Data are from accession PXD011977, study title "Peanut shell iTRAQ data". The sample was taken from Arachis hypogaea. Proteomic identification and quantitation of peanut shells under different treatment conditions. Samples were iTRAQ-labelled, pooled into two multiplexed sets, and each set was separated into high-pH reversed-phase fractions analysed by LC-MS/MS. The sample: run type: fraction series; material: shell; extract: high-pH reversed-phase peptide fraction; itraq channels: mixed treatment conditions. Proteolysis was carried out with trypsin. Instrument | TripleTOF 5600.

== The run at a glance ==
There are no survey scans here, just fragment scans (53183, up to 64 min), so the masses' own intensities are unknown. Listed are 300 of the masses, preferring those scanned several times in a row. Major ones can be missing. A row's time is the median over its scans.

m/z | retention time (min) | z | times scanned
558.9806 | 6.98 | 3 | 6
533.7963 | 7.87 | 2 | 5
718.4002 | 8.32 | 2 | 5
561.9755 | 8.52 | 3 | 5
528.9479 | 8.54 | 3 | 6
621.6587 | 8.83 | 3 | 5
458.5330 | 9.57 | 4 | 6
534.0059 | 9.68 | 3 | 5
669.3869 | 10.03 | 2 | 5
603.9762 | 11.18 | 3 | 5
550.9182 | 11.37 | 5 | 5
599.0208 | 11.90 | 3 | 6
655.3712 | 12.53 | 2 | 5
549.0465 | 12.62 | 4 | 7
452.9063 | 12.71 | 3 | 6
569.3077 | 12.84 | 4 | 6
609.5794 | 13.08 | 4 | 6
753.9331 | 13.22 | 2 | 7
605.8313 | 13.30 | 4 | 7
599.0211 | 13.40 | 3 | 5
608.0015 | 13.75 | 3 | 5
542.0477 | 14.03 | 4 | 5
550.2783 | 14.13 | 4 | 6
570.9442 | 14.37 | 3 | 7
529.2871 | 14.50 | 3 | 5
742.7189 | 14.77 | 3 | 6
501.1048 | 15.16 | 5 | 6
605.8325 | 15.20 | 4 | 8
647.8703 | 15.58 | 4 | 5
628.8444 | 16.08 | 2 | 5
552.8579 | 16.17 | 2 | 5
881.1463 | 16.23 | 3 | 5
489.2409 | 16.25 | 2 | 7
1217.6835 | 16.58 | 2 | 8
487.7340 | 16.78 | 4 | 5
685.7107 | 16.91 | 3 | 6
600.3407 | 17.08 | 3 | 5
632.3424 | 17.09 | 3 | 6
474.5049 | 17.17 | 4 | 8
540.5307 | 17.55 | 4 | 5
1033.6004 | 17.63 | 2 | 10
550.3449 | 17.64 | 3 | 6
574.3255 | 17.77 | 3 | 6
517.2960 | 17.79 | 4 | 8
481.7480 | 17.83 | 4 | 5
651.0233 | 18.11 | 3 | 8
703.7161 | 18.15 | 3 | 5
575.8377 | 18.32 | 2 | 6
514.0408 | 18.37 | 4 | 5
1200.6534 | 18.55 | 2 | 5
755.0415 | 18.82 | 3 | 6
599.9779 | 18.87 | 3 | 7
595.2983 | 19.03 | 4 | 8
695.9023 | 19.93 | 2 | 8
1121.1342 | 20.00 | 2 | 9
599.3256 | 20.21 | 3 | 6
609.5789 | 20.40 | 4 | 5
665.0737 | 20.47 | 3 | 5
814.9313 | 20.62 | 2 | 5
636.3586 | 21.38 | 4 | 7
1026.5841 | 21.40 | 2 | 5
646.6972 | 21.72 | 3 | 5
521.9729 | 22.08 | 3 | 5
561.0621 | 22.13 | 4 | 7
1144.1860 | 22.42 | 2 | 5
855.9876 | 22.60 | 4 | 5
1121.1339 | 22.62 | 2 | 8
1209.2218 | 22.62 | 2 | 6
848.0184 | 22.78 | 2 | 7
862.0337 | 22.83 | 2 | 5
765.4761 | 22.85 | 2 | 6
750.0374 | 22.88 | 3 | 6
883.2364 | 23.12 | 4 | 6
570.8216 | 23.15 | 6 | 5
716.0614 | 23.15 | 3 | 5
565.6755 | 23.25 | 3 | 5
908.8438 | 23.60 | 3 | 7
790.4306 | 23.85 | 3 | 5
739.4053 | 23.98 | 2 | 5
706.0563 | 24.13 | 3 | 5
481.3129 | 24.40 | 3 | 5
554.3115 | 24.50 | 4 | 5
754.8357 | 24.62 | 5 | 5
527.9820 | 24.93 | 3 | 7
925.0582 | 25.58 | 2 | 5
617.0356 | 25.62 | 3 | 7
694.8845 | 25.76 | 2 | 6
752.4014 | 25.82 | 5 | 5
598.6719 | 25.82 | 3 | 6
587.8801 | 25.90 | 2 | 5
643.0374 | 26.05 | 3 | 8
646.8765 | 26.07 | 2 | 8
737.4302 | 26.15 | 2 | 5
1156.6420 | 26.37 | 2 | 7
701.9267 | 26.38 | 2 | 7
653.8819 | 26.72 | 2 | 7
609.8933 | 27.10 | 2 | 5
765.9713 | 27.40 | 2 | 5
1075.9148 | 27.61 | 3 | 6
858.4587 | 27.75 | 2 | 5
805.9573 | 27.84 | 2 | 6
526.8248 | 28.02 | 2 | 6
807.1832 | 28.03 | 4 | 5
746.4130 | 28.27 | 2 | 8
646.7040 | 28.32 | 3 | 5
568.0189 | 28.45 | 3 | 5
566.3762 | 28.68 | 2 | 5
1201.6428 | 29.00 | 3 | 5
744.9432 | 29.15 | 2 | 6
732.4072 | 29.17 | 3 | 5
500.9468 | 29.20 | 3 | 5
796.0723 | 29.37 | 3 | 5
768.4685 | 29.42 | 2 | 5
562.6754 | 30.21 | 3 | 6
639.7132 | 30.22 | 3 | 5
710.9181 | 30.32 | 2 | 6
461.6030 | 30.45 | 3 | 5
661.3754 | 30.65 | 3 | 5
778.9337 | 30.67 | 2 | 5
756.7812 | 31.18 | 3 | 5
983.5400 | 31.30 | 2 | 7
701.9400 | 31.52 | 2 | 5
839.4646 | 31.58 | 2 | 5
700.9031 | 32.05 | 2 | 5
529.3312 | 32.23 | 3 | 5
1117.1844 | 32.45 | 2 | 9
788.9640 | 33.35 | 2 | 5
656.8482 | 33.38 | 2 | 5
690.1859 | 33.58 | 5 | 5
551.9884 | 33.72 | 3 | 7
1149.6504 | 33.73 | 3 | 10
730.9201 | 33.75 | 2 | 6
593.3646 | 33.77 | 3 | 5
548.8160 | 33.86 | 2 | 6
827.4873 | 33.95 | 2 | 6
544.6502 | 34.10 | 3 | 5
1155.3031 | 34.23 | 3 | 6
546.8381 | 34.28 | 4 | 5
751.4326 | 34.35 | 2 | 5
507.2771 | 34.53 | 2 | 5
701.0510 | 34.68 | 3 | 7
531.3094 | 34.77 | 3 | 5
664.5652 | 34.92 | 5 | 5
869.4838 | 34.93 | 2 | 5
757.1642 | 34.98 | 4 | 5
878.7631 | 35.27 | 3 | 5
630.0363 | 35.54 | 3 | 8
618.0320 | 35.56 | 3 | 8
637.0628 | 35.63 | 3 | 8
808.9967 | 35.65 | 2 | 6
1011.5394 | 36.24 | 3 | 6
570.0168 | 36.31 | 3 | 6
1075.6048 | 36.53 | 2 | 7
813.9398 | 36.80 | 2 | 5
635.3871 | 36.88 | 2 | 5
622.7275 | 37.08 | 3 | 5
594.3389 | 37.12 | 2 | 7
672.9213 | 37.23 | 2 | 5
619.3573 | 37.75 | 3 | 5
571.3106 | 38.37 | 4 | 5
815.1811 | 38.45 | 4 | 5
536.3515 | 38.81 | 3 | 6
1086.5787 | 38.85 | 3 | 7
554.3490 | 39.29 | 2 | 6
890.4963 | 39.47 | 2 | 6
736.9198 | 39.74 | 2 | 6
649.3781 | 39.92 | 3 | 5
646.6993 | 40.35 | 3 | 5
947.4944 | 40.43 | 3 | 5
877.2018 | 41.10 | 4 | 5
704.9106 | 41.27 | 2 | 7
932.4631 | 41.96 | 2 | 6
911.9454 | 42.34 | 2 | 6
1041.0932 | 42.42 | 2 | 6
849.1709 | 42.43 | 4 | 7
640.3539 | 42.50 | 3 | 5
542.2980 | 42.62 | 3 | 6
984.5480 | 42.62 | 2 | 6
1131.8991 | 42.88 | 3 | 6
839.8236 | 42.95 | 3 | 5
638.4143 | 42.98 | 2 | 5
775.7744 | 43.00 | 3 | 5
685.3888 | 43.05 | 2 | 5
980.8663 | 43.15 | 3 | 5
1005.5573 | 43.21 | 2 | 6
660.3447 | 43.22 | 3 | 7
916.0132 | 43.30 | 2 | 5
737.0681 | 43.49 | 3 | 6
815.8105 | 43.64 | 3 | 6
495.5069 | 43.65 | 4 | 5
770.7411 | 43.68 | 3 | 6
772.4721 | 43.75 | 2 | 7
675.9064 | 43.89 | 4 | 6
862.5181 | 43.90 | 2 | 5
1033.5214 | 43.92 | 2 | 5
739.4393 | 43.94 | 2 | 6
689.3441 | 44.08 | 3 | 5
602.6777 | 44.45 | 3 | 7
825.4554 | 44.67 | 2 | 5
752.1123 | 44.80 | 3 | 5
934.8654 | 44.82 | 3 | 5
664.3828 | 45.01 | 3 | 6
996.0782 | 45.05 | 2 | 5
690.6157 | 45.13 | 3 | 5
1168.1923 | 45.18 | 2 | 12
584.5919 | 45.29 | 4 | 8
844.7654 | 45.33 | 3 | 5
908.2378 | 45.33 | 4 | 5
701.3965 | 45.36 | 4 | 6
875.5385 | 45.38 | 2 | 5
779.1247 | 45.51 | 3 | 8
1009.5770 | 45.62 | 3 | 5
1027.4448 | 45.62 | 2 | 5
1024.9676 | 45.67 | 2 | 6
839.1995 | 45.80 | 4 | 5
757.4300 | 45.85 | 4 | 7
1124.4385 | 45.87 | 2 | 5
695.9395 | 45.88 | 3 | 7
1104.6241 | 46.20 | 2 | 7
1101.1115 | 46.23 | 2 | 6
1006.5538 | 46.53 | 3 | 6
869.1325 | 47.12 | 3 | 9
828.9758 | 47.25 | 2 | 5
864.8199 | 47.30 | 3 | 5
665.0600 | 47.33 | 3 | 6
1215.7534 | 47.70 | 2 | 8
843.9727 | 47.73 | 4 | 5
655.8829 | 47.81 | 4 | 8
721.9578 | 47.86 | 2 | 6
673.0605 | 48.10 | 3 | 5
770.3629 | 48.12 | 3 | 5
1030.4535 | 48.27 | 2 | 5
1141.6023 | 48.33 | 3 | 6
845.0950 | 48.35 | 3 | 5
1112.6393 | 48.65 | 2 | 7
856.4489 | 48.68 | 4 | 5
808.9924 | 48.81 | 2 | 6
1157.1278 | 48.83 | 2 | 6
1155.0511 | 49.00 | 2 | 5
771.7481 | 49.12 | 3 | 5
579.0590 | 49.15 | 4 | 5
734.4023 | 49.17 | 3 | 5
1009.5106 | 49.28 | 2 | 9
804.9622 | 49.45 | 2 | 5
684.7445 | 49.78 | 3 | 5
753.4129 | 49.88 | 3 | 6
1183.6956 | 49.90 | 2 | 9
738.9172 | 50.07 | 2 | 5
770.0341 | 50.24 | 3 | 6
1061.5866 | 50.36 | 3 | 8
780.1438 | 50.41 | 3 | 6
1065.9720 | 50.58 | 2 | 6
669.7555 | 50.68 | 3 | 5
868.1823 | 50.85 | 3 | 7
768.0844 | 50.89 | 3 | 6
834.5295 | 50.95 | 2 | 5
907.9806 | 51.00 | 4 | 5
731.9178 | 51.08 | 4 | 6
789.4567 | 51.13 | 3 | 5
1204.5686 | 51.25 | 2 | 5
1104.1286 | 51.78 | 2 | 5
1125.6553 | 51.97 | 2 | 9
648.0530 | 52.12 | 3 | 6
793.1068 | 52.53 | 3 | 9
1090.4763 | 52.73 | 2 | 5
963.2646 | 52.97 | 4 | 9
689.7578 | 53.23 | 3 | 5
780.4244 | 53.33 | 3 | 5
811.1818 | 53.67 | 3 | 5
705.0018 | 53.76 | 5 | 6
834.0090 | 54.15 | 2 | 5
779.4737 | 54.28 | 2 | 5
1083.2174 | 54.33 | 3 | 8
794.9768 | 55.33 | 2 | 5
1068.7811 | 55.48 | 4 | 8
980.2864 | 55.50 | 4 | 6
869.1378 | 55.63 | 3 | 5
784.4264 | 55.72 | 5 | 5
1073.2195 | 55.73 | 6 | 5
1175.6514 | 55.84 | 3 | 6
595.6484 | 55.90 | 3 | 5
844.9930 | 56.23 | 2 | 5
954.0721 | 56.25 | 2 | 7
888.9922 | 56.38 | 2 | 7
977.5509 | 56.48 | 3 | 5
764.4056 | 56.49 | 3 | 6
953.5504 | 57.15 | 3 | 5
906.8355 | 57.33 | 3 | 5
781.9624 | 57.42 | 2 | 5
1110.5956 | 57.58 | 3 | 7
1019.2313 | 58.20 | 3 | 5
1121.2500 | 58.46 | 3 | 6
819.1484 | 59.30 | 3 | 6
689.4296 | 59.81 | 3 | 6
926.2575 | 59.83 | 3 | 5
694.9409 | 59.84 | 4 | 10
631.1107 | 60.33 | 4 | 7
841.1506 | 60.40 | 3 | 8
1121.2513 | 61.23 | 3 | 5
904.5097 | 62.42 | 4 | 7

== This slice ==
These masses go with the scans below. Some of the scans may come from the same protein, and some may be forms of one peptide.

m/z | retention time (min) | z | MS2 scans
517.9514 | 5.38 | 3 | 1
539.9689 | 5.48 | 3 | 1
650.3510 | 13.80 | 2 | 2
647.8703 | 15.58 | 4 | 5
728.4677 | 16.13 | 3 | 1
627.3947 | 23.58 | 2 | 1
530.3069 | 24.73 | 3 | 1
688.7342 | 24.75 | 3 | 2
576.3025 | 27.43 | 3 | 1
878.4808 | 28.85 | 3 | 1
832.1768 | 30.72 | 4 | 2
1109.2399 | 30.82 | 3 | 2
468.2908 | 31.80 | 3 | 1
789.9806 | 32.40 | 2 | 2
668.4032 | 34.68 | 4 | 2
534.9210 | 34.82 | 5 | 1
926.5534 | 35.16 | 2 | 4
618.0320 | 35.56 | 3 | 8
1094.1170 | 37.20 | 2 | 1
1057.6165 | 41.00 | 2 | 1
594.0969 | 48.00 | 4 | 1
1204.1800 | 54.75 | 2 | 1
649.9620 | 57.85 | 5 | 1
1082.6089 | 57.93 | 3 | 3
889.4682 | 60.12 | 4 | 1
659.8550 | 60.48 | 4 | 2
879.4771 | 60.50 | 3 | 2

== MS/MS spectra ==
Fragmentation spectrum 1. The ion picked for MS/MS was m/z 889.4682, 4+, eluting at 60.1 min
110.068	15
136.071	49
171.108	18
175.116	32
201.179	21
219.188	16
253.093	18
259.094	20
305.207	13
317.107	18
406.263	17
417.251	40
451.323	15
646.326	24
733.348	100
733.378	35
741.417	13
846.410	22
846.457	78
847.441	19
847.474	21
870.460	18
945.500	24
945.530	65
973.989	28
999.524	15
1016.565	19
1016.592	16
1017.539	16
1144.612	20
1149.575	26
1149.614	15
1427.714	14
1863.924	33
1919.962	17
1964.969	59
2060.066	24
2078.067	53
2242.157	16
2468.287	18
Ion assignments:
| m/z | ion |
|---|---|
| 175.116 | y1 |
| 259.094 | EE internal |
| 406.263 | b1 |
| 417.251 | y3 |
| 646.326 | y5 |
| 733.348 | y6 |
| 741.417 | b4 |
| 846.457 | y16^2+ |
| 870.460 | b5 |
| 945.500 | y8 |
| 973.989 | b15-H2O^2+ |
| 999.524 | y9-NH3 |
| 1016.565 | y9 |
| 1144.612 | y11 |
| 1149.575 | b18^2+ |
| 1427.714 | b10 |
| 1863.924 | b14 |
| 1964.969 | b15 |
| 2060.066 | b16-H2O |
| 2078.067 | b16 |
| 2468.287 | b20 |
First choice: [+304.2054]-TFSTEEEALDLAHDTIYGLGAAVISNDLER
How sure: 0.90
Source protein: aminobutyraldehyde dehydrogenase (Ahy_B01g057143, A0A445B0H8)

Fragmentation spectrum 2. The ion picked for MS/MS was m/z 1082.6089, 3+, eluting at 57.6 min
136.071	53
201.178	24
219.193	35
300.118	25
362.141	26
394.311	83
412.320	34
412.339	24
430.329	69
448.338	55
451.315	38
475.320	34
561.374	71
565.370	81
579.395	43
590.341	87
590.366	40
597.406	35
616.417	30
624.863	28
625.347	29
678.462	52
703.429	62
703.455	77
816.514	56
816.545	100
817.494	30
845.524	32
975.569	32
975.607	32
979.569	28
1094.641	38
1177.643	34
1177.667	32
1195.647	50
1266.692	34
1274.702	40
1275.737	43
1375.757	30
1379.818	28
Ion assignments:
| m/z | ion |
|---|---|
| 300.118 | PDS internal |
| 451.315 | y1 |
| 475.320 | b2 |
| 565.370 | y3 |
| 590.341 | b3 |
| 703.429 | b4 |
| 816.514 | b5 |
| 975.569 | y7 |
| 979.569 | b6 |
| 1177.643 | y9 |
| 1195.647 | b8 |
| 1266.692 | b9 |
| 1274.702 | y10 |
| 1375.757 | y11 |
First choice: [+304.2054]-AVDLLYDTALISSGFTPDSPAELGGK[+304.2054]
How sure: 0.99
Source protein: Histidine kinase/HSP90-like ATPase domain-containing protein (Ahy_B05g076766, A0A444Z3X1)

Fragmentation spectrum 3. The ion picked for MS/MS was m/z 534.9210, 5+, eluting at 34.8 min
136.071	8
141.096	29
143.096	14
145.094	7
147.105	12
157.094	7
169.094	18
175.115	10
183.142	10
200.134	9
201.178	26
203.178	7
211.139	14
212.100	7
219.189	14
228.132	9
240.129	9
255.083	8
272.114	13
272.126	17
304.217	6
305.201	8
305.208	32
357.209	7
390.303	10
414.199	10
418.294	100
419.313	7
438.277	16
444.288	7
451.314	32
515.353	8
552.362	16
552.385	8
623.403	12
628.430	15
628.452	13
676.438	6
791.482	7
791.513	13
Ion assignments:
| m/z | ion |
|---|---|
| 305.208 | cleaved tag |
| 390.303 | a1 |
| 418.294 | b1 |
| 451.314 | y1 |
| 515.353 | b2 |
| 552.362 | y2 |
| 623.403 | y3 |
| 628.430 | b3 |
| 676.438 | y4-H2O |
| 791.482 | y5 |
First choice: [+304.2054]-IPIINPSTQQVVGDIPAATK[+304.2054]
How sure: 0.90
Source protein: aminobutyraldehyde dehydrogenase (Ahy_B01g057143, A0A445B0H8)

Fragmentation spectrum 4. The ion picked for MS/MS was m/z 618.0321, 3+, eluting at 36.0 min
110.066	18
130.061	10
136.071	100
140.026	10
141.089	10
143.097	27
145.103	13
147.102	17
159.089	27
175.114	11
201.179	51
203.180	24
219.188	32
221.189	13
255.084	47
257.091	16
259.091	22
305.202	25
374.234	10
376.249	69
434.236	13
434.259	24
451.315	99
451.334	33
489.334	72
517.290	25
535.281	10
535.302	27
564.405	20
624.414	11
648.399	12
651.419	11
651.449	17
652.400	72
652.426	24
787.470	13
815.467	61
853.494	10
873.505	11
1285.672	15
Ion assignments:
| m/z | ion |
|---|---|
| 376.249 | b1 |
| 451.315 | y1 |
| 489.334 | b2 |
| 564.405 | y2 |
| 624.414 | a3 |
| 652.400 | b3 |
| 787.470 | a4 |
| 815.467 | b4 |
| 853.494 | y5 |
First choice: [+304.2054]-AIYYLASDSLK[+304.2054]
How sure: 0.99
Source protein: Histidine kinase/HSP90-like ATPase domain-containing protein (Ahy_B05g076766, A0A444Z3X1)

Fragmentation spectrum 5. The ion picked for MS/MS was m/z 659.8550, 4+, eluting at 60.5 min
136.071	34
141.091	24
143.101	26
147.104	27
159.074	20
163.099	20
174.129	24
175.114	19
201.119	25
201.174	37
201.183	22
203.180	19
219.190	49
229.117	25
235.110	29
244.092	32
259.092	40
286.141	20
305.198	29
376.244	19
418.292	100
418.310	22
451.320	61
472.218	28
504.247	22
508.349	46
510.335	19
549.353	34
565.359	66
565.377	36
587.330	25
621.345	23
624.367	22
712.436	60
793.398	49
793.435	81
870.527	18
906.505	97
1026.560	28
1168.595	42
Ion assignments:
| m/z | ion |
|---|---|
| 418.292 | b1 |
| 451.320 | y1 |
| 508.349 | y2 |
| 565.359 | y3 |
| 712.436 | y4 |
| 793.398 | b4 |
| 906.505 | b5 |
| 1168.595 | b7 |
First choice: [+304.2054]-IMEDLFDLDQLESAFGGK[+304.2054]
How sure: 0.90
Source protein: CRAL-TRIO domain-containing protein (Ahy_A07g036330, A0A445CFX3)

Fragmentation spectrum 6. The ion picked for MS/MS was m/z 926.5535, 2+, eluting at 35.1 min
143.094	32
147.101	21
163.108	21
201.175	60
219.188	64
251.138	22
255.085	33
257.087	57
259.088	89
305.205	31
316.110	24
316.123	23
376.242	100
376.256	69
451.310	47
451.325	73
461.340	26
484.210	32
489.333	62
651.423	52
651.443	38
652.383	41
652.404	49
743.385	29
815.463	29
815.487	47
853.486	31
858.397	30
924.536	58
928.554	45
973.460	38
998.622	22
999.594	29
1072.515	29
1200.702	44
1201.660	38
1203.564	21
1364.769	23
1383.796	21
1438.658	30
Same neutral mass as scan 4, at another charge. Recurring here: that scan's b1, b2, b3, b4, y1 and y5.
Ion assignments:
| m/z | ion |
|---|---|
| 376.256 | b1 |
| 451.325 | y1 |
| 461.340 | a2 |
| 489.333 | b2 |
| 651.443 | y3 |
| 652.404 | b3 |
| 815.463 | b4 |
| 853.486 | y5 |
| 924.536 | y6 |
| 928.554 | b5 |
| 999.594 | b6 |
| 1200.702 | y8 |
| 1201.660 | b8 |
First choice: [+304.2054]-AIYYLASDSLK[+304.2054]
How sure: 0.99
Source protein: Histidine kinase/HSP90-like ATPase domain-containing protein (Ahy_B05g076766, A0A444Z3X1)

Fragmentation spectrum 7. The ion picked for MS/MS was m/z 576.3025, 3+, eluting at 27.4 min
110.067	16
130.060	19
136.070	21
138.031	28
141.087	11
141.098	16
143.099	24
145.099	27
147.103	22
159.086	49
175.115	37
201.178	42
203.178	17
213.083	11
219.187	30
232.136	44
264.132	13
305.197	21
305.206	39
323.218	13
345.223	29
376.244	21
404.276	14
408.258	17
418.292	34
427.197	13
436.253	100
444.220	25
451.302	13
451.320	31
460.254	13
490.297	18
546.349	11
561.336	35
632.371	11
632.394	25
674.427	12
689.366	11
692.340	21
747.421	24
Ion assignments:
| m/z | ion |
|---|---|
| 232.136 | y2 |
| 408.258 | a1 |
| 427.197 | y4-NH3 |
| 436.253 | b1 |
| 444.220 | y4 |
| 632.371 | b3 |
| 692.340 | y6 |
First choice: [+304.2054]-MPVQFQTFPDGR
How sure: 0.80
Other contenders: [+304.2054]-MSQRGGNTFPGDR [0.10]
Source protein: Protein OSB2 (Ahy_A05g023370, A0A445D373), if the peptide is right

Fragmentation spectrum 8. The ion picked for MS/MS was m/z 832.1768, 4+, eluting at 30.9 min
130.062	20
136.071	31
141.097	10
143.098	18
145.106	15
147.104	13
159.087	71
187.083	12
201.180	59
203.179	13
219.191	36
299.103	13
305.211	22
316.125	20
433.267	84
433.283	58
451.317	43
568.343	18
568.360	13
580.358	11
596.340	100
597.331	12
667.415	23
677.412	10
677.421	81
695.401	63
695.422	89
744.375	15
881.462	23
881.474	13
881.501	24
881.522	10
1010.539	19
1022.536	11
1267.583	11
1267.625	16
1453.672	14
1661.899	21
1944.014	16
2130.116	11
Ion assignments:
| m/z | ion |
|---|---|
| 305.211 | cleaved tag |
| 433.267 | b1 |
| 451.317 | y1 |
| 568.343 | a2 |
| 580.358 | y2 |
| 596.340 | b2 |
| 667.415 | a3 |
| 677.412 | y3 |
| 695.401 | b3 |
| 881.474 | b4 |
| 1010.539 | b5 |
| 1022.536 | y6 |
| 1267.583 | b19^2+ |
| 1267.625 | b8 |
| 1944.014 | y14 |
First choice: [+304.2054]-QYVWEADADSSSYVIREETDPEK[+304.2054]
How sure: 0.99
Source protein: Histidine kinase/HSP90-like ATPase domain-containing protein (Ahy_B05g076766, A0A444Z3X1)

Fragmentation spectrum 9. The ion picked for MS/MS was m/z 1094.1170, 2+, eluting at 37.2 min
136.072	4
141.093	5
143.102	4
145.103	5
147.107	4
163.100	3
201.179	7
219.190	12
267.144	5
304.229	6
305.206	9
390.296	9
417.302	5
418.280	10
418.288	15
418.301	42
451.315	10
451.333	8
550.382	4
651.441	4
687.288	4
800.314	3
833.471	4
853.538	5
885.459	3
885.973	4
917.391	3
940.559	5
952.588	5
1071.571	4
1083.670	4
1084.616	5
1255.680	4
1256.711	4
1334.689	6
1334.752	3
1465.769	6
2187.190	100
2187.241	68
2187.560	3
Ion assignments:
| m/z | ion |
|---|---|
| 418.301 | b1 |
| 651.441 | y3 |
| 885.459 | y14^2+ |
| 952.588 | y6 |
| 1255.680 | y9 |
| 1334.689 | b10 |
| 2187.190 | p |
First choice: [+304.2054]-LPSAC[+57.0215]VGDMVMATVK[+304.2054]
How sure: 0.99
Source protein: 60S ribosomal protein L23 (Ahy_B02g058791, A0A445AFG1)

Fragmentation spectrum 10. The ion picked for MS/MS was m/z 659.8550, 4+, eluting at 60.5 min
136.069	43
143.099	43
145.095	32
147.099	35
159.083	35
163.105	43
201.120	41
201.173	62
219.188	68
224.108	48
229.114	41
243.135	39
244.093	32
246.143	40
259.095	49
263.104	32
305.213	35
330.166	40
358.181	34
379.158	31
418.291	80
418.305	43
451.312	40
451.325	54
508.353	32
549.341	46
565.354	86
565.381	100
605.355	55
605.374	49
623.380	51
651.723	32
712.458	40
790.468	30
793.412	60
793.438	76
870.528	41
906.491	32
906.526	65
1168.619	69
The same precursor as scan 5 and at about the same time. Recurring here: that scan's b1, b4, b5, y1 and y3.
Ion assignments:
| m/z | ion |
|---|---|
| 305.213 | cleaved tag |
| 418.291 | b1 |
| 451.312 | y1 |
| 549.341 | b2 |
| 565.354 | y3 |
| 793.412 | b4 |
| 906.491 | b5 |
First choice: [+304.2054]-IMEDLFDLDQLESAFGGK[+304.2054]
How sure: 0.90
Source protein: CRAL-TRIO domain-containing protein (Ahy_A07g036330, A0A445CFX3)

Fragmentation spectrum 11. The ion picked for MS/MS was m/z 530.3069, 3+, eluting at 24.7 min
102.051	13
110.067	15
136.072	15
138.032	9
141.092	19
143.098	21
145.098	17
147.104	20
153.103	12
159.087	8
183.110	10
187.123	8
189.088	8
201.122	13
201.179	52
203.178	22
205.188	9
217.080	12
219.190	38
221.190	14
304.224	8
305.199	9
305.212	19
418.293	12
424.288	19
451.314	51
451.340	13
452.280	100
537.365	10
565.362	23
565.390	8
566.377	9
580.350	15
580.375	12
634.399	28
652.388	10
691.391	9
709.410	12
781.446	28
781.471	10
Ion assignments:
| m/z | ion |
|---|---|
| 189.088 | SE-CO internal |
| 201.122 | IS internal |
| 217.080 | SE internal |
| 305.212 | cleaved tag |
| 424.288 | a1 |
| 451.314 | y1 |
| 452.280 | b1 |
| 537.365 | a2 |
| 565.362 | b2 |
| 580.350 | y2 |
| 634.399 | b3-H2O |
| 652.388 | b3 |
| 691.391 | y3-H2O |
| 709.410 | y3 |
| 781.446 | b4 |
First choice: [+304.2054]-FISEVEEK[+304.2054]
How sure: 0.99
Source protein: Strictosidine synthase conserved region domain-containing protein (Ahy_B06g080343, A0A444YHW0)

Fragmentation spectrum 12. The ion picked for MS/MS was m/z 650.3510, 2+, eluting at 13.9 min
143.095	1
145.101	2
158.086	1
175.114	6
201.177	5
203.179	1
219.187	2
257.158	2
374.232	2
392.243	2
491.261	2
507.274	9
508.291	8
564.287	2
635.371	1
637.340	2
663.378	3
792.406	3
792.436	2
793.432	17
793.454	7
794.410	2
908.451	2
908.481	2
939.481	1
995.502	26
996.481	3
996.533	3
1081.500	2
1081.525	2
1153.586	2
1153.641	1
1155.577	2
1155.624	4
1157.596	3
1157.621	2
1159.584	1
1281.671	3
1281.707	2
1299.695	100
Ion assignments:
| m/z | ion |
|---|---|
| 257.158 | y2-NH3 |
| 392.243 | b1 |
| 491.261 | y4-NH3 |
| 507.274 | b2 |
| 508.291 | y4 |
| 564.287 | b3 |
| 635.371 | a4 |
| 637.340 | y5 |
| 663.378 | b4 |
| 792.406 | b5 |
| 793.432 | y7 |
| 908.451 | y8 |
| 939.481 | b6 |
| 1299.695 | p |
First choice: [+304.2054]-SDGVEFSVR
How sure: 0.99
Source protein: peptidylprolyl isomerase (Ahy_A04g019835, A0A445DGU8)

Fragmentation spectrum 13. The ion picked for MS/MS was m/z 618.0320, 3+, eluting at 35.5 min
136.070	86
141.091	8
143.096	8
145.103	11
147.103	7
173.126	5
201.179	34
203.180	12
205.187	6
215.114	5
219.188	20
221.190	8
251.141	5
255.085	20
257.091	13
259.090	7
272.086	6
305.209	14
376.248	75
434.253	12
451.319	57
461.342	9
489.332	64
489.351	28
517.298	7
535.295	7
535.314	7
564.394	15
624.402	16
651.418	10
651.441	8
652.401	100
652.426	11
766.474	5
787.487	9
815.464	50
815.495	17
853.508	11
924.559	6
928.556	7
Same precursor as scan 4. The peaks in common include scan 4's b1, b2, b3, b4, y1, y2 and y5.
Ion assignments:
| m/z | ion |
|---|---|
| 376.248 | b1 |
| 451.319 | y1 |
| 461.342 | a2 |
| 489.332 | b2 |
| 564.394 | y2 |
| 624.402 | a3 |
| 651.441 | y3 |
| 652.401 | b3 |
| 766.474 | y4 |
| 815.464 | b4 |
| 853.508 | y5 |
| 928.556 | b5 |
First choice: [+304.2054]-AIYYLASDSLK[+304.2054]
How sure: 0.99
Source protein: Histidine kinase/HSP90-like ATPase domain-containing protein (Ahy_B05g076766, A0A444Z3X1)

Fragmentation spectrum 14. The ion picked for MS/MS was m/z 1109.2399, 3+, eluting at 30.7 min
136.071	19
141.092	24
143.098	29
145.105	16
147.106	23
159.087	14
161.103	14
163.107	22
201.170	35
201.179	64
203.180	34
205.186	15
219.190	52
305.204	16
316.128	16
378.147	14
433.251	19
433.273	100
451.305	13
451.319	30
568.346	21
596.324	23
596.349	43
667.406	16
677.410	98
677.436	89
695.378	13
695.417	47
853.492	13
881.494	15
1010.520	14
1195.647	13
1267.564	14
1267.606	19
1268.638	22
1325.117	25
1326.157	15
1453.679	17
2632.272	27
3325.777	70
The same neutral mass as scan 8, at another charge and at about the same time. Recurring here: that scan's b1, b3, b4, b5, b8, y1 and y3.
Ion assignments:
| m/z | ion |
|---|---|
| 433.273 | b1 |
| 451.319 | y1 |
| 568.346 | a2 |
| 596.324 | b2 |
| 667.406 | a3 |
| 677.410 | y3 |
| 695.417 | b3 |
| 853.492 | a4 |
| 881.494 | b4 |
| 1010.520 | b5 |
| 1267.606 | b8 |
| 1325.117 | b20^2+ |
First choice: [+304.2054]-QYVWEADADSSSYVIREETDPEK[+304.2054]
How sure: 0.90
Source protein: Histidine kinase/HSP90-like ATPase domain-containing protein (Ahy_B05g076766, A0A444Z3X1)

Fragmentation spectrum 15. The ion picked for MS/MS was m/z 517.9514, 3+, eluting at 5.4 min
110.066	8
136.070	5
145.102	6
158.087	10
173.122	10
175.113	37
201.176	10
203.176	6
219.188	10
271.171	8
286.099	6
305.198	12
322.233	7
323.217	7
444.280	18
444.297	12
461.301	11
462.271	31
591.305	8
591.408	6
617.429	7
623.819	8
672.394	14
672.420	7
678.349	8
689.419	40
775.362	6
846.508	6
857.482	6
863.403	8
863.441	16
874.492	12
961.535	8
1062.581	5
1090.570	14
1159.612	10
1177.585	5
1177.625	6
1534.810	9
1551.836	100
Ion assignments:
| m/z | ion |
|---|---|
| 462.271 | y4 |
| 591.305 | y5 |
| 623.819 | b9-H2O^2+ |
| 672.394 | b3-NH3 |
| 678.349 | y6 |
| 689.419 | b3 |
| 775.362 | y7-NH3 |
| 846.508 | a5 |
| 857.482 | b5-NH3 |
| 874.492 | b5 |
| 961.535 | b6 |
| 1062.581 | a7 |
| 1090.570 | b7 |
| 1159.612 | b8-H2O |
| 1177.625 | b8 |
| 1551.836 | p |
First choice: [+304.2054]-RLDANSESSIR
How sure: 0.99
Source protein: Clp R domain-containing protein (Ahy_B10g105633, A0A444X8J1)

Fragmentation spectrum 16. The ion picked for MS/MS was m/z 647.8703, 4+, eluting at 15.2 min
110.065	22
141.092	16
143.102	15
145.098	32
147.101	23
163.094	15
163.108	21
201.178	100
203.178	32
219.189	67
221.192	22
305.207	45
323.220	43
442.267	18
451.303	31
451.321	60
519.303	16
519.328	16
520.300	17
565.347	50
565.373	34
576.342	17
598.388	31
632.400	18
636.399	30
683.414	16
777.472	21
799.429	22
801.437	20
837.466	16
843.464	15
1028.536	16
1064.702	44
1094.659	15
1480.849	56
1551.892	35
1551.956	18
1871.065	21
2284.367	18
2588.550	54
Ion assignments:
| m/z | ion |
|---|---|
| 451.321 | y1 |
| 519.303 | b2 |
| 632.400 | b3 |
| 636.399 | y3 |
| 683.414 | b7^2+ |
| 1064.702 | b4 |
| 1480.849 | b8 |
| 1551.892 | b9 |
First choice: [+304.2054]-VDLK[+304.2054]TEADAATGGNANK[+304.2054] as its M+1 isotope
How sure: 0.50
Other contenders: [+304.2054]-VDLK[+304.2054]TEADAATGGN[+0.9840]ANK[+304.2054] [0.50]
Source protein: Uncharacterized protein (Ahy_B05g075272, A0A444Z0X7)

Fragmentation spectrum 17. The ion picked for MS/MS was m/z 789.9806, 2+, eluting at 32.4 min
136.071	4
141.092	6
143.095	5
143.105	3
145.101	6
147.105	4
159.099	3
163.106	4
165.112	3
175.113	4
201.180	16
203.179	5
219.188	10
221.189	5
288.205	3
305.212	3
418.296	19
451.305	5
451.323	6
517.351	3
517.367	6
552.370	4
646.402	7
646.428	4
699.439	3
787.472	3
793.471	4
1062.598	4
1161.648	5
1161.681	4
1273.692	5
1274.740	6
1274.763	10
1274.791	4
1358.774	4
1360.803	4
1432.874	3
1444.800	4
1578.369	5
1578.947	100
Ion assignments:
| m/z | ion |
|---|---|
| 305.212 | cleaved tag |
| 418.296 | b1 |
| 451.323 | y1 |
| 517.367 | b2 |
| 646.402 | b3 |
| 793.471 | b4 |
| 1062.598 | y6 |
| 1161.648 | y7 |
| 1578.947 | p |
First choice: [+304.2054]-LVEFTFSK[+304.2054]
How sure: 0.99
Source protein: BED-type domain-containing protein (Ahy_A09g046659, A0A445BQK7)

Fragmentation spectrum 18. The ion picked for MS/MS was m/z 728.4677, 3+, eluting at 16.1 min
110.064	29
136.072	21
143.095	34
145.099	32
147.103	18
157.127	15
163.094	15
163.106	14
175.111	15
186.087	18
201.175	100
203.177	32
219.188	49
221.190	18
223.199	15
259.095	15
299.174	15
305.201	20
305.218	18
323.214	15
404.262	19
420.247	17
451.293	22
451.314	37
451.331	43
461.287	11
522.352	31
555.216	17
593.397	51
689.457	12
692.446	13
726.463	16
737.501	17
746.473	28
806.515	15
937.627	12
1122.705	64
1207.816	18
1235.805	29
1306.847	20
Ion assignments:
| m/z | ion |
|---|---|
| 299.174 | ANI internal |
| 451.314 | y1 |
| 522.352 | y2 |
| 593.397 | y3 |
| 737.501 | b1 |
| 746.473 | b9^2+ |
| 806.515 | y5 |
| 937.627 | b3 |
| 1122.705 | b5 |
| 1235.805 | b6 |
| 1306.847 | b7 |
First choice: [+304.2054]-K[+304.2054]ISANIAANVAAK[+304.2054]
How sure: 0.99
Source protein: Malic enzyme (Ahy_A03g014492, A0A445DXU4)

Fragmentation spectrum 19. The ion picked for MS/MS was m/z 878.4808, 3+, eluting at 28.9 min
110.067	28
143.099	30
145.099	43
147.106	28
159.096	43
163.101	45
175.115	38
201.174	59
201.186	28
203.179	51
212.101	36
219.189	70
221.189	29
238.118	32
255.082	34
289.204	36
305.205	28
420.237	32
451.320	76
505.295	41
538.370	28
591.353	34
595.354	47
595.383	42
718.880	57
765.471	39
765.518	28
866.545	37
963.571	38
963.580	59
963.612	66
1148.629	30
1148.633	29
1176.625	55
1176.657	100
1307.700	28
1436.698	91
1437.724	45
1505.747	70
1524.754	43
Ion assignments:
| m/z | ion |
|---|---|
| 451.320 | y1 |
| 591.353 | b2-NH3 |
| 595.383 | y3 |
| 765.471 | y5 |
| 963.580 | y7 |
| 1148.633 | a8 |
| 1176.625 | b8 |
| 1436.698 | b10 |
| 1505.747 | b11-H2O |
First choice: [+304.2054]-FRPPSASEMESFPTGLGSK[+304.2054]
How sure: 0.90
Source protein: Zinc finger CCCH domain-containing protein (Ahy_B09g099446, A0A444XUN6)

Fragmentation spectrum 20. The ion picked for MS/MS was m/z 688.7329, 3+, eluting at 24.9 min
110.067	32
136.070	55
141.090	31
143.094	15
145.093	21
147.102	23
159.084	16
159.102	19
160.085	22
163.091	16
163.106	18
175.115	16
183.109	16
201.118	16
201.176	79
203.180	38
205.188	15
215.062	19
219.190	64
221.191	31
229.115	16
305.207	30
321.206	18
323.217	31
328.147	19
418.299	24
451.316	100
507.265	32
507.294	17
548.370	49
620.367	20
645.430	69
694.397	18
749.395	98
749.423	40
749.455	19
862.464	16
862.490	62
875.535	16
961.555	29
Ion assignments:
| m/z | ion |
|---|---|
| 323.217 | y3^2+ |
| 451.316 | y1 |
| 507.265 | b2 |
| 548.370 | y2 |
| 620.367 | b3 |
| 645.430 | y3 |
| 749.395 | b4 |
| 862.490 | b5 |
| 961.555 | b6 |
First choice: [+304.2054]-SDLEIVEVTEPPK[+304.2054]
How sure: 0.99
Source protein: Electron transfer flavoprotein alpha/beta-subunit N-terminal domain-containing protein (Ahy_B09g098079, A0A444XQN2)

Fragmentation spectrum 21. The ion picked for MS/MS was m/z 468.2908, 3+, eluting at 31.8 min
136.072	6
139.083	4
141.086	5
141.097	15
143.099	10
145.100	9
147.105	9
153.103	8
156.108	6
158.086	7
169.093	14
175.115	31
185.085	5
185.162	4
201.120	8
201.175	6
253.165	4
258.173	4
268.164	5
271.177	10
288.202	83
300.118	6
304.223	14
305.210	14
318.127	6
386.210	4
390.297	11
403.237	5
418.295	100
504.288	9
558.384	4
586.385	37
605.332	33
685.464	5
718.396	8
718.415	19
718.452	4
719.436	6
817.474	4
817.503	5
Ion assignments:
| m/z | ion |
|---|---|
| 268.164 | PAV internal |
| 271.177 | y2-NH3 |
| 288.202 | y2 |
| 386.210 | y3-NH3 |
| 390.297 | a1 |
| 403.237 | y3 |
| 418.295 | b1 |
| 558.384 | a3 |
| 586.385 | b3 |
| 605.332 | y5 |
| 685.464 | b4 |
| 718.415 | y6 |
| 817.474 | y7 |
First choice: [+304.2054]-LPAVITTDLR
How sure: 0.99
Source protein: Electron transfer flavoprotein alpha/beta-subunit N-terminal domain-containing protein (Ahy_B09g098079, A0A444XQN2)

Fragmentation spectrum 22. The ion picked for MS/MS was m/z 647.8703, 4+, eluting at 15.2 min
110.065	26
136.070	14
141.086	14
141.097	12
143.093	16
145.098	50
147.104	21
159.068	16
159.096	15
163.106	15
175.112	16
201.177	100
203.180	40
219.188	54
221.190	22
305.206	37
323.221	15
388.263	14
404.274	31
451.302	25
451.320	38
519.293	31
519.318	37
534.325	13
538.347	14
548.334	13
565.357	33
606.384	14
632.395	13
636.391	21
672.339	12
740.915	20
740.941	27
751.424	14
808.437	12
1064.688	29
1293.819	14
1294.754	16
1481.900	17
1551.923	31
Ion assignments:
| m/z | ion |
|---|---|
| 404.274 | b1 |
| 451.320 | y1 |
| 519.318 | b2 |
| 548.334 | y2-NH3 |
| 565.357 | y2 |
| 632.395 | b3 |
| 636.391 | y3 |
| 740.915 | b8^2+ |
| 751.424 | y4 |
| 808.437 | y5 |
| 1064.688 | b4 |
| 1294.754 | b6 |
First choice: [+304.2054]-VDLK[+304.2054]TEADAATGGN[+0.9840]ANK[+304.2054]
How sure: 0.95
Source protein: Uncharacterized protein (Ahy_B05g075272, A0A444Z0X7)

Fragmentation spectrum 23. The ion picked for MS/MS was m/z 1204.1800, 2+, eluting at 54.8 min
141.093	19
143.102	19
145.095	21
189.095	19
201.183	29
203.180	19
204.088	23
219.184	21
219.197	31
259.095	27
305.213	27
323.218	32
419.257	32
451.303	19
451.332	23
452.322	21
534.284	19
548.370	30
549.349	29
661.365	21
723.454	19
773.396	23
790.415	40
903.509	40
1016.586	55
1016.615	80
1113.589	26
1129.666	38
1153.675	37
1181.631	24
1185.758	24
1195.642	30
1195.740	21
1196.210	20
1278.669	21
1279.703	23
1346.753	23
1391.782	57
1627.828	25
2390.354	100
Ion assignments:
| m/z | ion |
|---|---|
| 419.257 | b1 |
| 661.365 | b3 |
| 773.396 | b4-NH3 |
| 790.415 | b4 |
| 903.509 | b5 |
| 1016.586 | b6 |
| 1113.589 | y10-H2O |
| 1129.666 | b7 |
| 1195.642 | p-NH3^2+ |
| 1278.669 | y11 |
| 1391.782 | b9 |
First choice: [+304.2054]-NNQELLLFDENLATSLIR
How sure: 0.90
Source protein: Uncharacterized protein (Ahy_A09g041960, A0A445BEB6)

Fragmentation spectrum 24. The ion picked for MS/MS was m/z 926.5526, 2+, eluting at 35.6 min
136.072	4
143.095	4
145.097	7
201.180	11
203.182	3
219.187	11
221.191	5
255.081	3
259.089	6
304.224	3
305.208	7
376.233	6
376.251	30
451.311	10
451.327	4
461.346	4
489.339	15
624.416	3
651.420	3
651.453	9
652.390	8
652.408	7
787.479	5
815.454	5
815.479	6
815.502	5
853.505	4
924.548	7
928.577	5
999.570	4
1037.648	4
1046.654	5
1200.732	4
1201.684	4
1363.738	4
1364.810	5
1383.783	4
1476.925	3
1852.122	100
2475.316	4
Same precursor as scan 6 and at about the same time. The peaks in common include that scan's b1, b2, b3, b4, y5 and y6.
Ion assignments:
| m/z | ion |
|---|---|
| 376.251 | b1 |
| 451.311 | y1 |
| 461.346 | a2 |
| 489.339 | b2 |
| 652.390 | b3 |
| 815.454 | b4 |
| 853.505 | y5 |
| 924.548 | y6 |
| 999.570 | b6 |
| 1363.738 | y9 |
First choice: [+304.2054]-AIYYLASDSLK[+304.2054]
How sure: 0.99
Source protein: Histidine kinase/HSP90-like ATPase domain-containing protein (Ahy_B05g076766, A0A444Z3X1)

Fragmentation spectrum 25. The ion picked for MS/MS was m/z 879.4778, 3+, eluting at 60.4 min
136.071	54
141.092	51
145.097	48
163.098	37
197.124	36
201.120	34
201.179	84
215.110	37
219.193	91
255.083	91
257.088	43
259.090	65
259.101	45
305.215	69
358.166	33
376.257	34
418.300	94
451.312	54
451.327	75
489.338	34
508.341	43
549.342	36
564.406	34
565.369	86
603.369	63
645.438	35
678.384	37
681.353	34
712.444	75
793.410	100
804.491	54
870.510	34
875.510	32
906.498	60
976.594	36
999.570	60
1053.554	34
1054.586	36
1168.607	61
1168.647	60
Same neutral mass as scan 5, at another charge and at about the same time. Recurring here: scan 5's b1, b4, b5, b7, y1, y2, y3 and y4.
Ion assignments:
| m/z | ion |
|---|---|
| 305.215 | cleaved tag |
| 358.166 | EDL internal |
| 418.300 | b1 |
| 451.312 | y1 |
| 508.341 | y2 |
| 549.342 | b2 |
| 565.369 | y3 |
| 678.384 | b3 |
| 712.444 | y4 |
| 793.410 | b4 |
| 870.510 | y6 |
| 906.498 | b5 |
| 1053.554 | b6 |
| 1168.607 | b7 |
First choice: [+304.2054]-IMEDLFDLDQLESAFGGK[+304.2054]
How sure: 0.99
Source protein: CRAL-TRIO domain-containing protein (Ahy_A07g036330, A0A445CFX3)

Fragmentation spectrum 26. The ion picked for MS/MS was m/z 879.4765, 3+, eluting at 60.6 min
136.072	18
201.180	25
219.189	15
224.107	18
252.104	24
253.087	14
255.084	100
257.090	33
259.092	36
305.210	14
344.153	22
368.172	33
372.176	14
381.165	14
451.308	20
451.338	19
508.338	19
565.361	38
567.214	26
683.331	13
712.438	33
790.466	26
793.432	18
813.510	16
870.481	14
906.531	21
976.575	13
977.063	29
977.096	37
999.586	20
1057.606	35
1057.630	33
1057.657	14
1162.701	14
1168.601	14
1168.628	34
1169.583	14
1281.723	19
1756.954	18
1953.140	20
Same precursor as scan 25 and at about the same time. The peaks in common include that scan's b7, y2, y3 and y4.
Ion assignments:
| m/z | ion |
|---|---|
| 305.210 | cleaved tag |
| 508.338 | y2 |
| 565.361 | y3 |
| 712.438 | y4 |
| 1168.601 | b7 |
First choice: [+304.2054]-IMEDLFDLDQLESAFGGK[+304.2054]
How sure: 0.60
Other contenders: [+304.2054]-PQSDFESFLNIGVWFNK[+304.2054] [0.05]
Source protein: CRAL-TRIO domain-containing protein (Ahy_A07g036330, A0A445CFX3), if the peptide is right

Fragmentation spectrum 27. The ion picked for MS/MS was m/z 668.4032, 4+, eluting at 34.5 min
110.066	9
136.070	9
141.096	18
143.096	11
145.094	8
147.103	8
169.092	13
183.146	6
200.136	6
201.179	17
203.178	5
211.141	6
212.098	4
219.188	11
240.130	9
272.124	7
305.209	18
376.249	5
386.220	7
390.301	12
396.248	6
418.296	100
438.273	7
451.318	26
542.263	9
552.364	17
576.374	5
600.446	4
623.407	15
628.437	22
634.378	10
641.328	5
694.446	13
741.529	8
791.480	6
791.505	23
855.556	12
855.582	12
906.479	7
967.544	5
The same neutral mass as scan 3, at another charge and at about the same time. Recurring here: scan 3's b1, b3, y1, y2 and y3.
Ion assignments:
| m/z | ion |
|---|---|
| 272.124 | VGD internal |
| 390.301 | a1 |
| 396.248 | y5^2+ |
| 418.296 | b1 |
| 438.273 | PIIN internal |
| 451.318 | y1 |
| 552.364 | y2 |
| 600.446 | a3 |
| 623.407 | y3 |
| 628.437 | b3 |
| 641.328 | PSTQQV internal |
| 694.446 | y4 |
| 741.529 | b4 |
| 791.505 | y5 |
| 855.556 | b5 |
First choice: [+304.2054]-IPIINPSTQQVVGDIPAATK[+304.2054]
How sure: 0.90
Source protein: aminobutyraldehyde dehydrogenase (Ahy_B01g057143, A0A445B0H8)

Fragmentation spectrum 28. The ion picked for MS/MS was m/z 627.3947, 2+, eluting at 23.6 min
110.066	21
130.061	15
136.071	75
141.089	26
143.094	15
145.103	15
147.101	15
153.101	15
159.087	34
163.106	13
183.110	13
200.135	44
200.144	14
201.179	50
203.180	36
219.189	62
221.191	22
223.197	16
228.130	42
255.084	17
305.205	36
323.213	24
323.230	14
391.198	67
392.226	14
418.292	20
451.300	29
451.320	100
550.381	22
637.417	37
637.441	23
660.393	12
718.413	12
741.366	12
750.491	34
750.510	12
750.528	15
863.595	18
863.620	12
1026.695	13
Ion assignments:
| m/z | ion |
|---|---|
| 228.130 | b2 |
| 391.198 | b3 |
| 451.320 | y1 |
| 550.381 | y2 |
| 637.417 | y3 |
| 750.510 | y4 |
| 863.595 | y5 |
First choice: NLYIISVK[+304.2054]
How sure: 0.99
Source protein: 60S ribosomal protein L23 (Ahy_B02g058791, A0A445AFG1)

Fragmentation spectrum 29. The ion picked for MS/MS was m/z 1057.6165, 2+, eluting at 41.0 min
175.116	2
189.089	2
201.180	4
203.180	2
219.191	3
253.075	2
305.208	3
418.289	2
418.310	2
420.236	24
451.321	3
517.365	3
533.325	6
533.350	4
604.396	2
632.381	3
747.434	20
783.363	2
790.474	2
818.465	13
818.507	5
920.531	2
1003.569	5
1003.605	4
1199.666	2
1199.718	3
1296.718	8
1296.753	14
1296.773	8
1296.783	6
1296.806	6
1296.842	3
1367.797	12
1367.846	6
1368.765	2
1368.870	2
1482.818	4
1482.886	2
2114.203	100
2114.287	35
Ion assignments:
| m/z | ion |
|---|---|
| 175.116 | y1 |
| 420.236 | b1 |
| 533.325 | b2 |
| 604.396 | a3 |
| 632.381 | b3 |
| 747.434 | b4 |
| 818.465 | b5 |
| 1003.569 | y9 |
| 1199.666 | y11 |
| 1296.718 | y12 |
| 1482.818 | y14 |
First choice: [+304.2054]-DIVDAPPVPSLSFSPLR
How sure: 0.99
Source protein: Probable glutamyl endopeptidase, chloroplastic (Ahy_A06g027117, A0A445CMP0)

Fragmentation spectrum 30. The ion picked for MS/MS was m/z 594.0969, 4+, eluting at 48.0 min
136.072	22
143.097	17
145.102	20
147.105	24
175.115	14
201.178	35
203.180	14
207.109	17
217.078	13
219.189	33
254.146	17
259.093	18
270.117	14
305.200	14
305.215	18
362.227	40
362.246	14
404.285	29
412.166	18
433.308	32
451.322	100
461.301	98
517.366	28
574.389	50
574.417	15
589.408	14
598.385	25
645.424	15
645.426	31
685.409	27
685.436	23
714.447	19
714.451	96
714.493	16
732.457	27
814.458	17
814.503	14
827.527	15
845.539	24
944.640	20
Ion assignments:
| m/z | ion |
|---|---|
| 305.215 | cleaved tag |
| 362.227 | b1 |
| 433.308 | a2 |
| 451.322 | y1 |
| 461.301 | b2 |
| 574.389 | b3 |
| 598.385 | y2 |
| 645.424 | b4 |
| 685.409 | y3 |
| 714.447 | b5-H2O |
| 732.457 | b5 |
| 814.458 | y4 |
| 827.527 | b6-H2O |
| 845.539 | b6 |
First choice: [+304.2054]-GVLASLVQSEGTIESFK[+304.2054]
How sure: 0.99
Source protein: Metallo-beta-lactamase domain-containing protein (Ahy_B05g076472, A0A444Z3C0)

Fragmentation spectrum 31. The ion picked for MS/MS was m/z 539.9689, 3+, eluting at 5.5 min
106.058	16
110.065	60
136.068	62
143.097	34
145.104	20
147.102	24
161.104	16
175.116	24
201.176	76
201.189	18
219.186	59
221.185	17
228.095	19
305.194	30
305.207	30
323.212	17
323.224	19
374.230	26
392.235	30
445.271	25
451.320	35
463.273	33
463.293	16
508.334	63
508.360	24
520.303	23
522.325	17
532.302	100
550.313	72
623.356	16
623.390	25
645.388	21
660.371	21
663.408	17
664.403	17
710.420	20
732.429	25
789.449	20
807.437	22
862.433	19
Ion assignments:
| m/z | ion |
|---|---|
| 305.207 | cleaved tag |
| 392.235 | b1 |
| 445.271 | b2-H2O |
| 451.320 | y1 |
| 463.273 | b2 |
| 508.334 | y2 |
| 522.325 | a3 |
| 532.302 | b3-H2O |
| 550.313 | b3 |
| 623.356 | y3 |
| 645.388 | b4-H2O |
| 663.408 | b4 |
| 732.429 | b5-H2O |
| 789.449 | b6-H2O |
| 807.437 | b6 |
First choice: [+304.2054]-SASLSGTSDGK[+304.2054]
How sure: 0.99
Source protein: Uncharacterized protein (Ahy_A09g041960, A0A445BEB6)

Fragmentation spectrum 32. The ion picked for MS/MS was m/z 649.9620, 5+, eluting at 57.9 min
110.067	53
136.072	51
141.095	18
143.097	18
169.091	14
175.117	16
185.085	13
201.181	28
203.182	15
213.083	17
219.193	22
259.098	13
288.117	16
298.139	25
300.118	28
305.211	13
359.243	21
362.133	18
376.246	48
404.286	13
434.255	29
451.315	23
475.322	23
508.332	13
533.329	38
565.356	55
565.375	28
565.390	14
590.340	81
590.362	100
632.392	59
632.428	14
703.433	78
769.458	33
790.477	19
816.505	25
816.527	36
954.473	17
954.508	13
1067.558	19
The same neutral mass as scan 2, at another charge and at about the same time. Shared peaks include that scan's b3, b5 and y1.
Ion assignments:
| m/z | ion |
|---|---|
| 136.072 | imm. Y |
| 288.117 | DTA internal |
| 298.139 | PAE internal |
| 300.118 | PDS internal |
| 305.211 | cleaved tag |
| 376.246 | b1 |
| 451.315 | y1 |
| 508.332 | y2 |
| 565.356 | y3 |
| 590.340 | b3 |
| 816.505 | b5 |
| 1067.558 | y19-H2O^2+ |
First choice: [+304.2054]-AVDLLYDTALISSGFTPDSPAELGGK[+304.2054]
How sure: 0.90
Source protein: Histidine kinase/HSP90-like ATPase domain-containing protein (Ahy_B05g076766, A0A444Z3X1)

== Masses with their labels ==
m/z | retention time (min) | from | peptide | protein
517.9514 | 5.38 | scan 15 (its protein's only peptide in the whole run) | [+304.2054]-RLDANSESSIR | Clp R domain-containing protein (A0A444X8J1) (rests on one peptide)
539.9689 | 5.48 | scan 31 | [+304.2054]-SASLSGTSDGK[+304.2054] | Uncharacterized protein (A0A445BEB6)
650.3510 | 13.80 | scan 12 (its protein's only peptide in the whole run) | [+304.2054]-SDGVEFSVR | peptidylprolyl isomerase (A0A445DGU8) (rests on one peptide)
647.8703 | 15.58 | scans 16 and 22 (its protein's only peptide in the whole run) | [+304.2054]-VDLK[+304.2054]TEADAATGGN[+0.9840]ANK[+304.2054] | Uncharacterized protein (A0A444Z0X7) (rests on one peptide)
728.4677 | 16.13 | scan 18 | [+304.2054]-K[+304.2054]ISANIAANVAAK[+304.2054] | Malic enzyme (A0A445DXU4)
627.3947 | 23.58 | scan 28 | NLYIISVK[+304.2054] | 60S ribosomal protein L23 (A0A445AFG1)
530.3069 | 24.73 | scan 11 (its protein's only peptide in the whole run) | [+304.2054]-FISEVEEK[+304.2054] | Strictosidine synthase conserved region domain-containing protein (A0A444YHW0) (rests on one peptide)
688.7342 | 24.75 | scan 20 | [+304.2054]-SDLEIVEVTEPPK[+304.2054] | Electron transfer flavoprotein alpha/beta-subunit N-terminal domain-containing protein (A0A444XQN2)
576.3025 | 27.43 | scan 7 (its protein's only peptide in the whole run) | [+304.2054]-MPVQFQTFPDGR (uncertain) | Protein OSB2 (A0A445D373), if the peptide is right (rests on one peptide)
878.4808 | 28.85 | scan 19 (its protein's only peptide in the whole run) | [+304.2054]-FRPPSASEMESFPTGLGSK[+304.2054] | Zinc finger CCCH domain-containing protein (A0A444XUN6) (rests on one peptide)
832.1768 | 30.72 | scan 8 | [+304.2054]-QYVWEADADSSSYVIREETDPEK[+304.2054] | Histidine kinase/HSP90-like ATPase domain-containing protein (A0A444Z3X1)
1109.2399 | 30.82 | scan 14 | [+304.2054]-QYVWEADADSSSYVIREETDPEK[+304.2054] | Histidine kinase/HSP90-like ATPase domain-containing protein (A0A444Z3X1)
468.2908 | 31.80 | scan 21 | [+304.2054]-LPAVITTDLR | Electron transfer flavoprotein alpha/beta-subunit N-terminal domain-containing protein (A0A444XQN2)
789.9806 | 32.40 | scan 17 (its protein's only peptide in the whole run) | [+304.2054]-LVEFTFSK[+304.2054] | BED-type domain-containing protein (A0A445BQK7) (rests on one peptide)
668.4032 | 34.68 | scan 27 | [+304.2054]-IPIINPSTQQVVGDIPAATK[+304.2054] | aminobutyraldehyde dehydrogenase (A0A445B0H8)
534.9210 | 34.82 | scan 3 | [+304.2054]-IPIINPSTQQVVGDIPAATK[+304.2054] | aminobutyraldehyde dehydrogenase (A0A445B0H8)
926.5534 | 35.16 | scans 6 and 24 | [+304.2054]-AIYYLASDSLK[+304.2054] | Histidine kinase/HSP90-like ATPase domain-containing protein (A0A444Z3X1)
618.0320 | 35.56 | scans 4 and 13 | [+304.2054]-AIYYLASDSLK[+304.2054] | Histidine kinase/HSP90-like ATPase domain-containing protein (A0A444Z3X1)
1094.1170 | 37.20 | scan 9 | [+304.2054]-LPSAC[+57.0215]VGDMVMATVK[+304.2054] | 60S ribosomal protein L23 (A0A445AFG1)
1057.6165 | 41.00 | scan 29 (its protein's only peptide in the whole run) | [+304.2054]-DIVDAPPVPSLSFSPLR | Probable glutamyl endopeptidase, chloroplastic (A0A445CMP0) (rests on one peptide)
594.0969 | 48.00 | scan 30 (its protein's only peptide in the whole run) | [+304.2054]-GVLASLVQSEGTIESFK[+304.2054] | Metallo-beta-lactamase domain-containing protein (A0A444Z3C0) (rests on one peptide)
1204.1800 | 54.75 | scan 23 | [+304.2054]-NNQELLLFDENLATSLIR | Uncharacterized protein (A0A445BEB6)
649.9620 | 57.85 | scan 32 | [+304.2054]-AVDLLYDTALISSGFTPDSPAELGGK[+304.2054] | Histidine kinase/HSP90-like ATPase domain-containing protein (A0A444Z3X1)
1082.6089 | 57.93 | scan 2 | [+304.2054]-AVDLLYDTALISSGFTPDSPAELGGK[+304.2054] | Histidine kinase/HSP90-like ATPase domain-containing protein (A0A444Z3X1)
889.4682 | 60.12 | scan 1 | [+304.2054]-TFSTEEEALDLAHDTIYGLGAAVISNDLER | aminobutyraldehyde dehydrogenase (A0A445B0H8)
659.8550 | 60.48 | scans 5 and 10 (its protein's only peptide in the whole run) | [+304.2054]-IMEDLFDLDQLESAFGGK[+304.2054] | CRAL-TRIO domain-containing protein (A0A445CFX3) (rests on one peptide)
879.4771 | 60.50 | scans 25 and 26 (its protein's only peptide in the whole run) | [+304.2054]-IMEDLFDLDQLESAFGGK[+304.2054] | CRAL-TRIO domain-containing protein (A0A445CFX3) (rests on one peptide)

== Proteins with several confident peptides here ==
- Scans 1, 3 and 27: 2 peptides of aminobutyraldehyde dehydrogenase (Ahy_B01g057143, A0A445B0H8). These scans cover residues 25-44 and 403-432 of its 520 residues.
- Scans 2, 4, 6, 8, 13, 14, 24 and 32: 3 peptides of Histidine kinase/HSP90-like ATPase domain-containing protein (Ahy_B05g076766, A0A444Z3X1). These scans cover residues 232-254, 546-556 and 716-741 of its 800 residues.
- Scans 9 and 28: 2 peptides of 60S ribosomal protein L23 (Ahy_B02g058791, A0A445AFG1). These scans cover residues 37-44 and 53-67 of its 202 residues.
- Scans 20 and 21: 2 peptides of Electron transfer flavoprotein alpha/beta-subunit N-terminal domain-containing protein (Ahy_B09g098079, A0A444XQN2). These scans cover residues 238-247 and 281-293 of its 317 residues.
- Scans 23 and 31: 2 peptides of Uncharacterized protein (Ahy_A09g041960, A0A445BEB6). These scans cover residues 917-927 and 943-960 of its 1277 residues.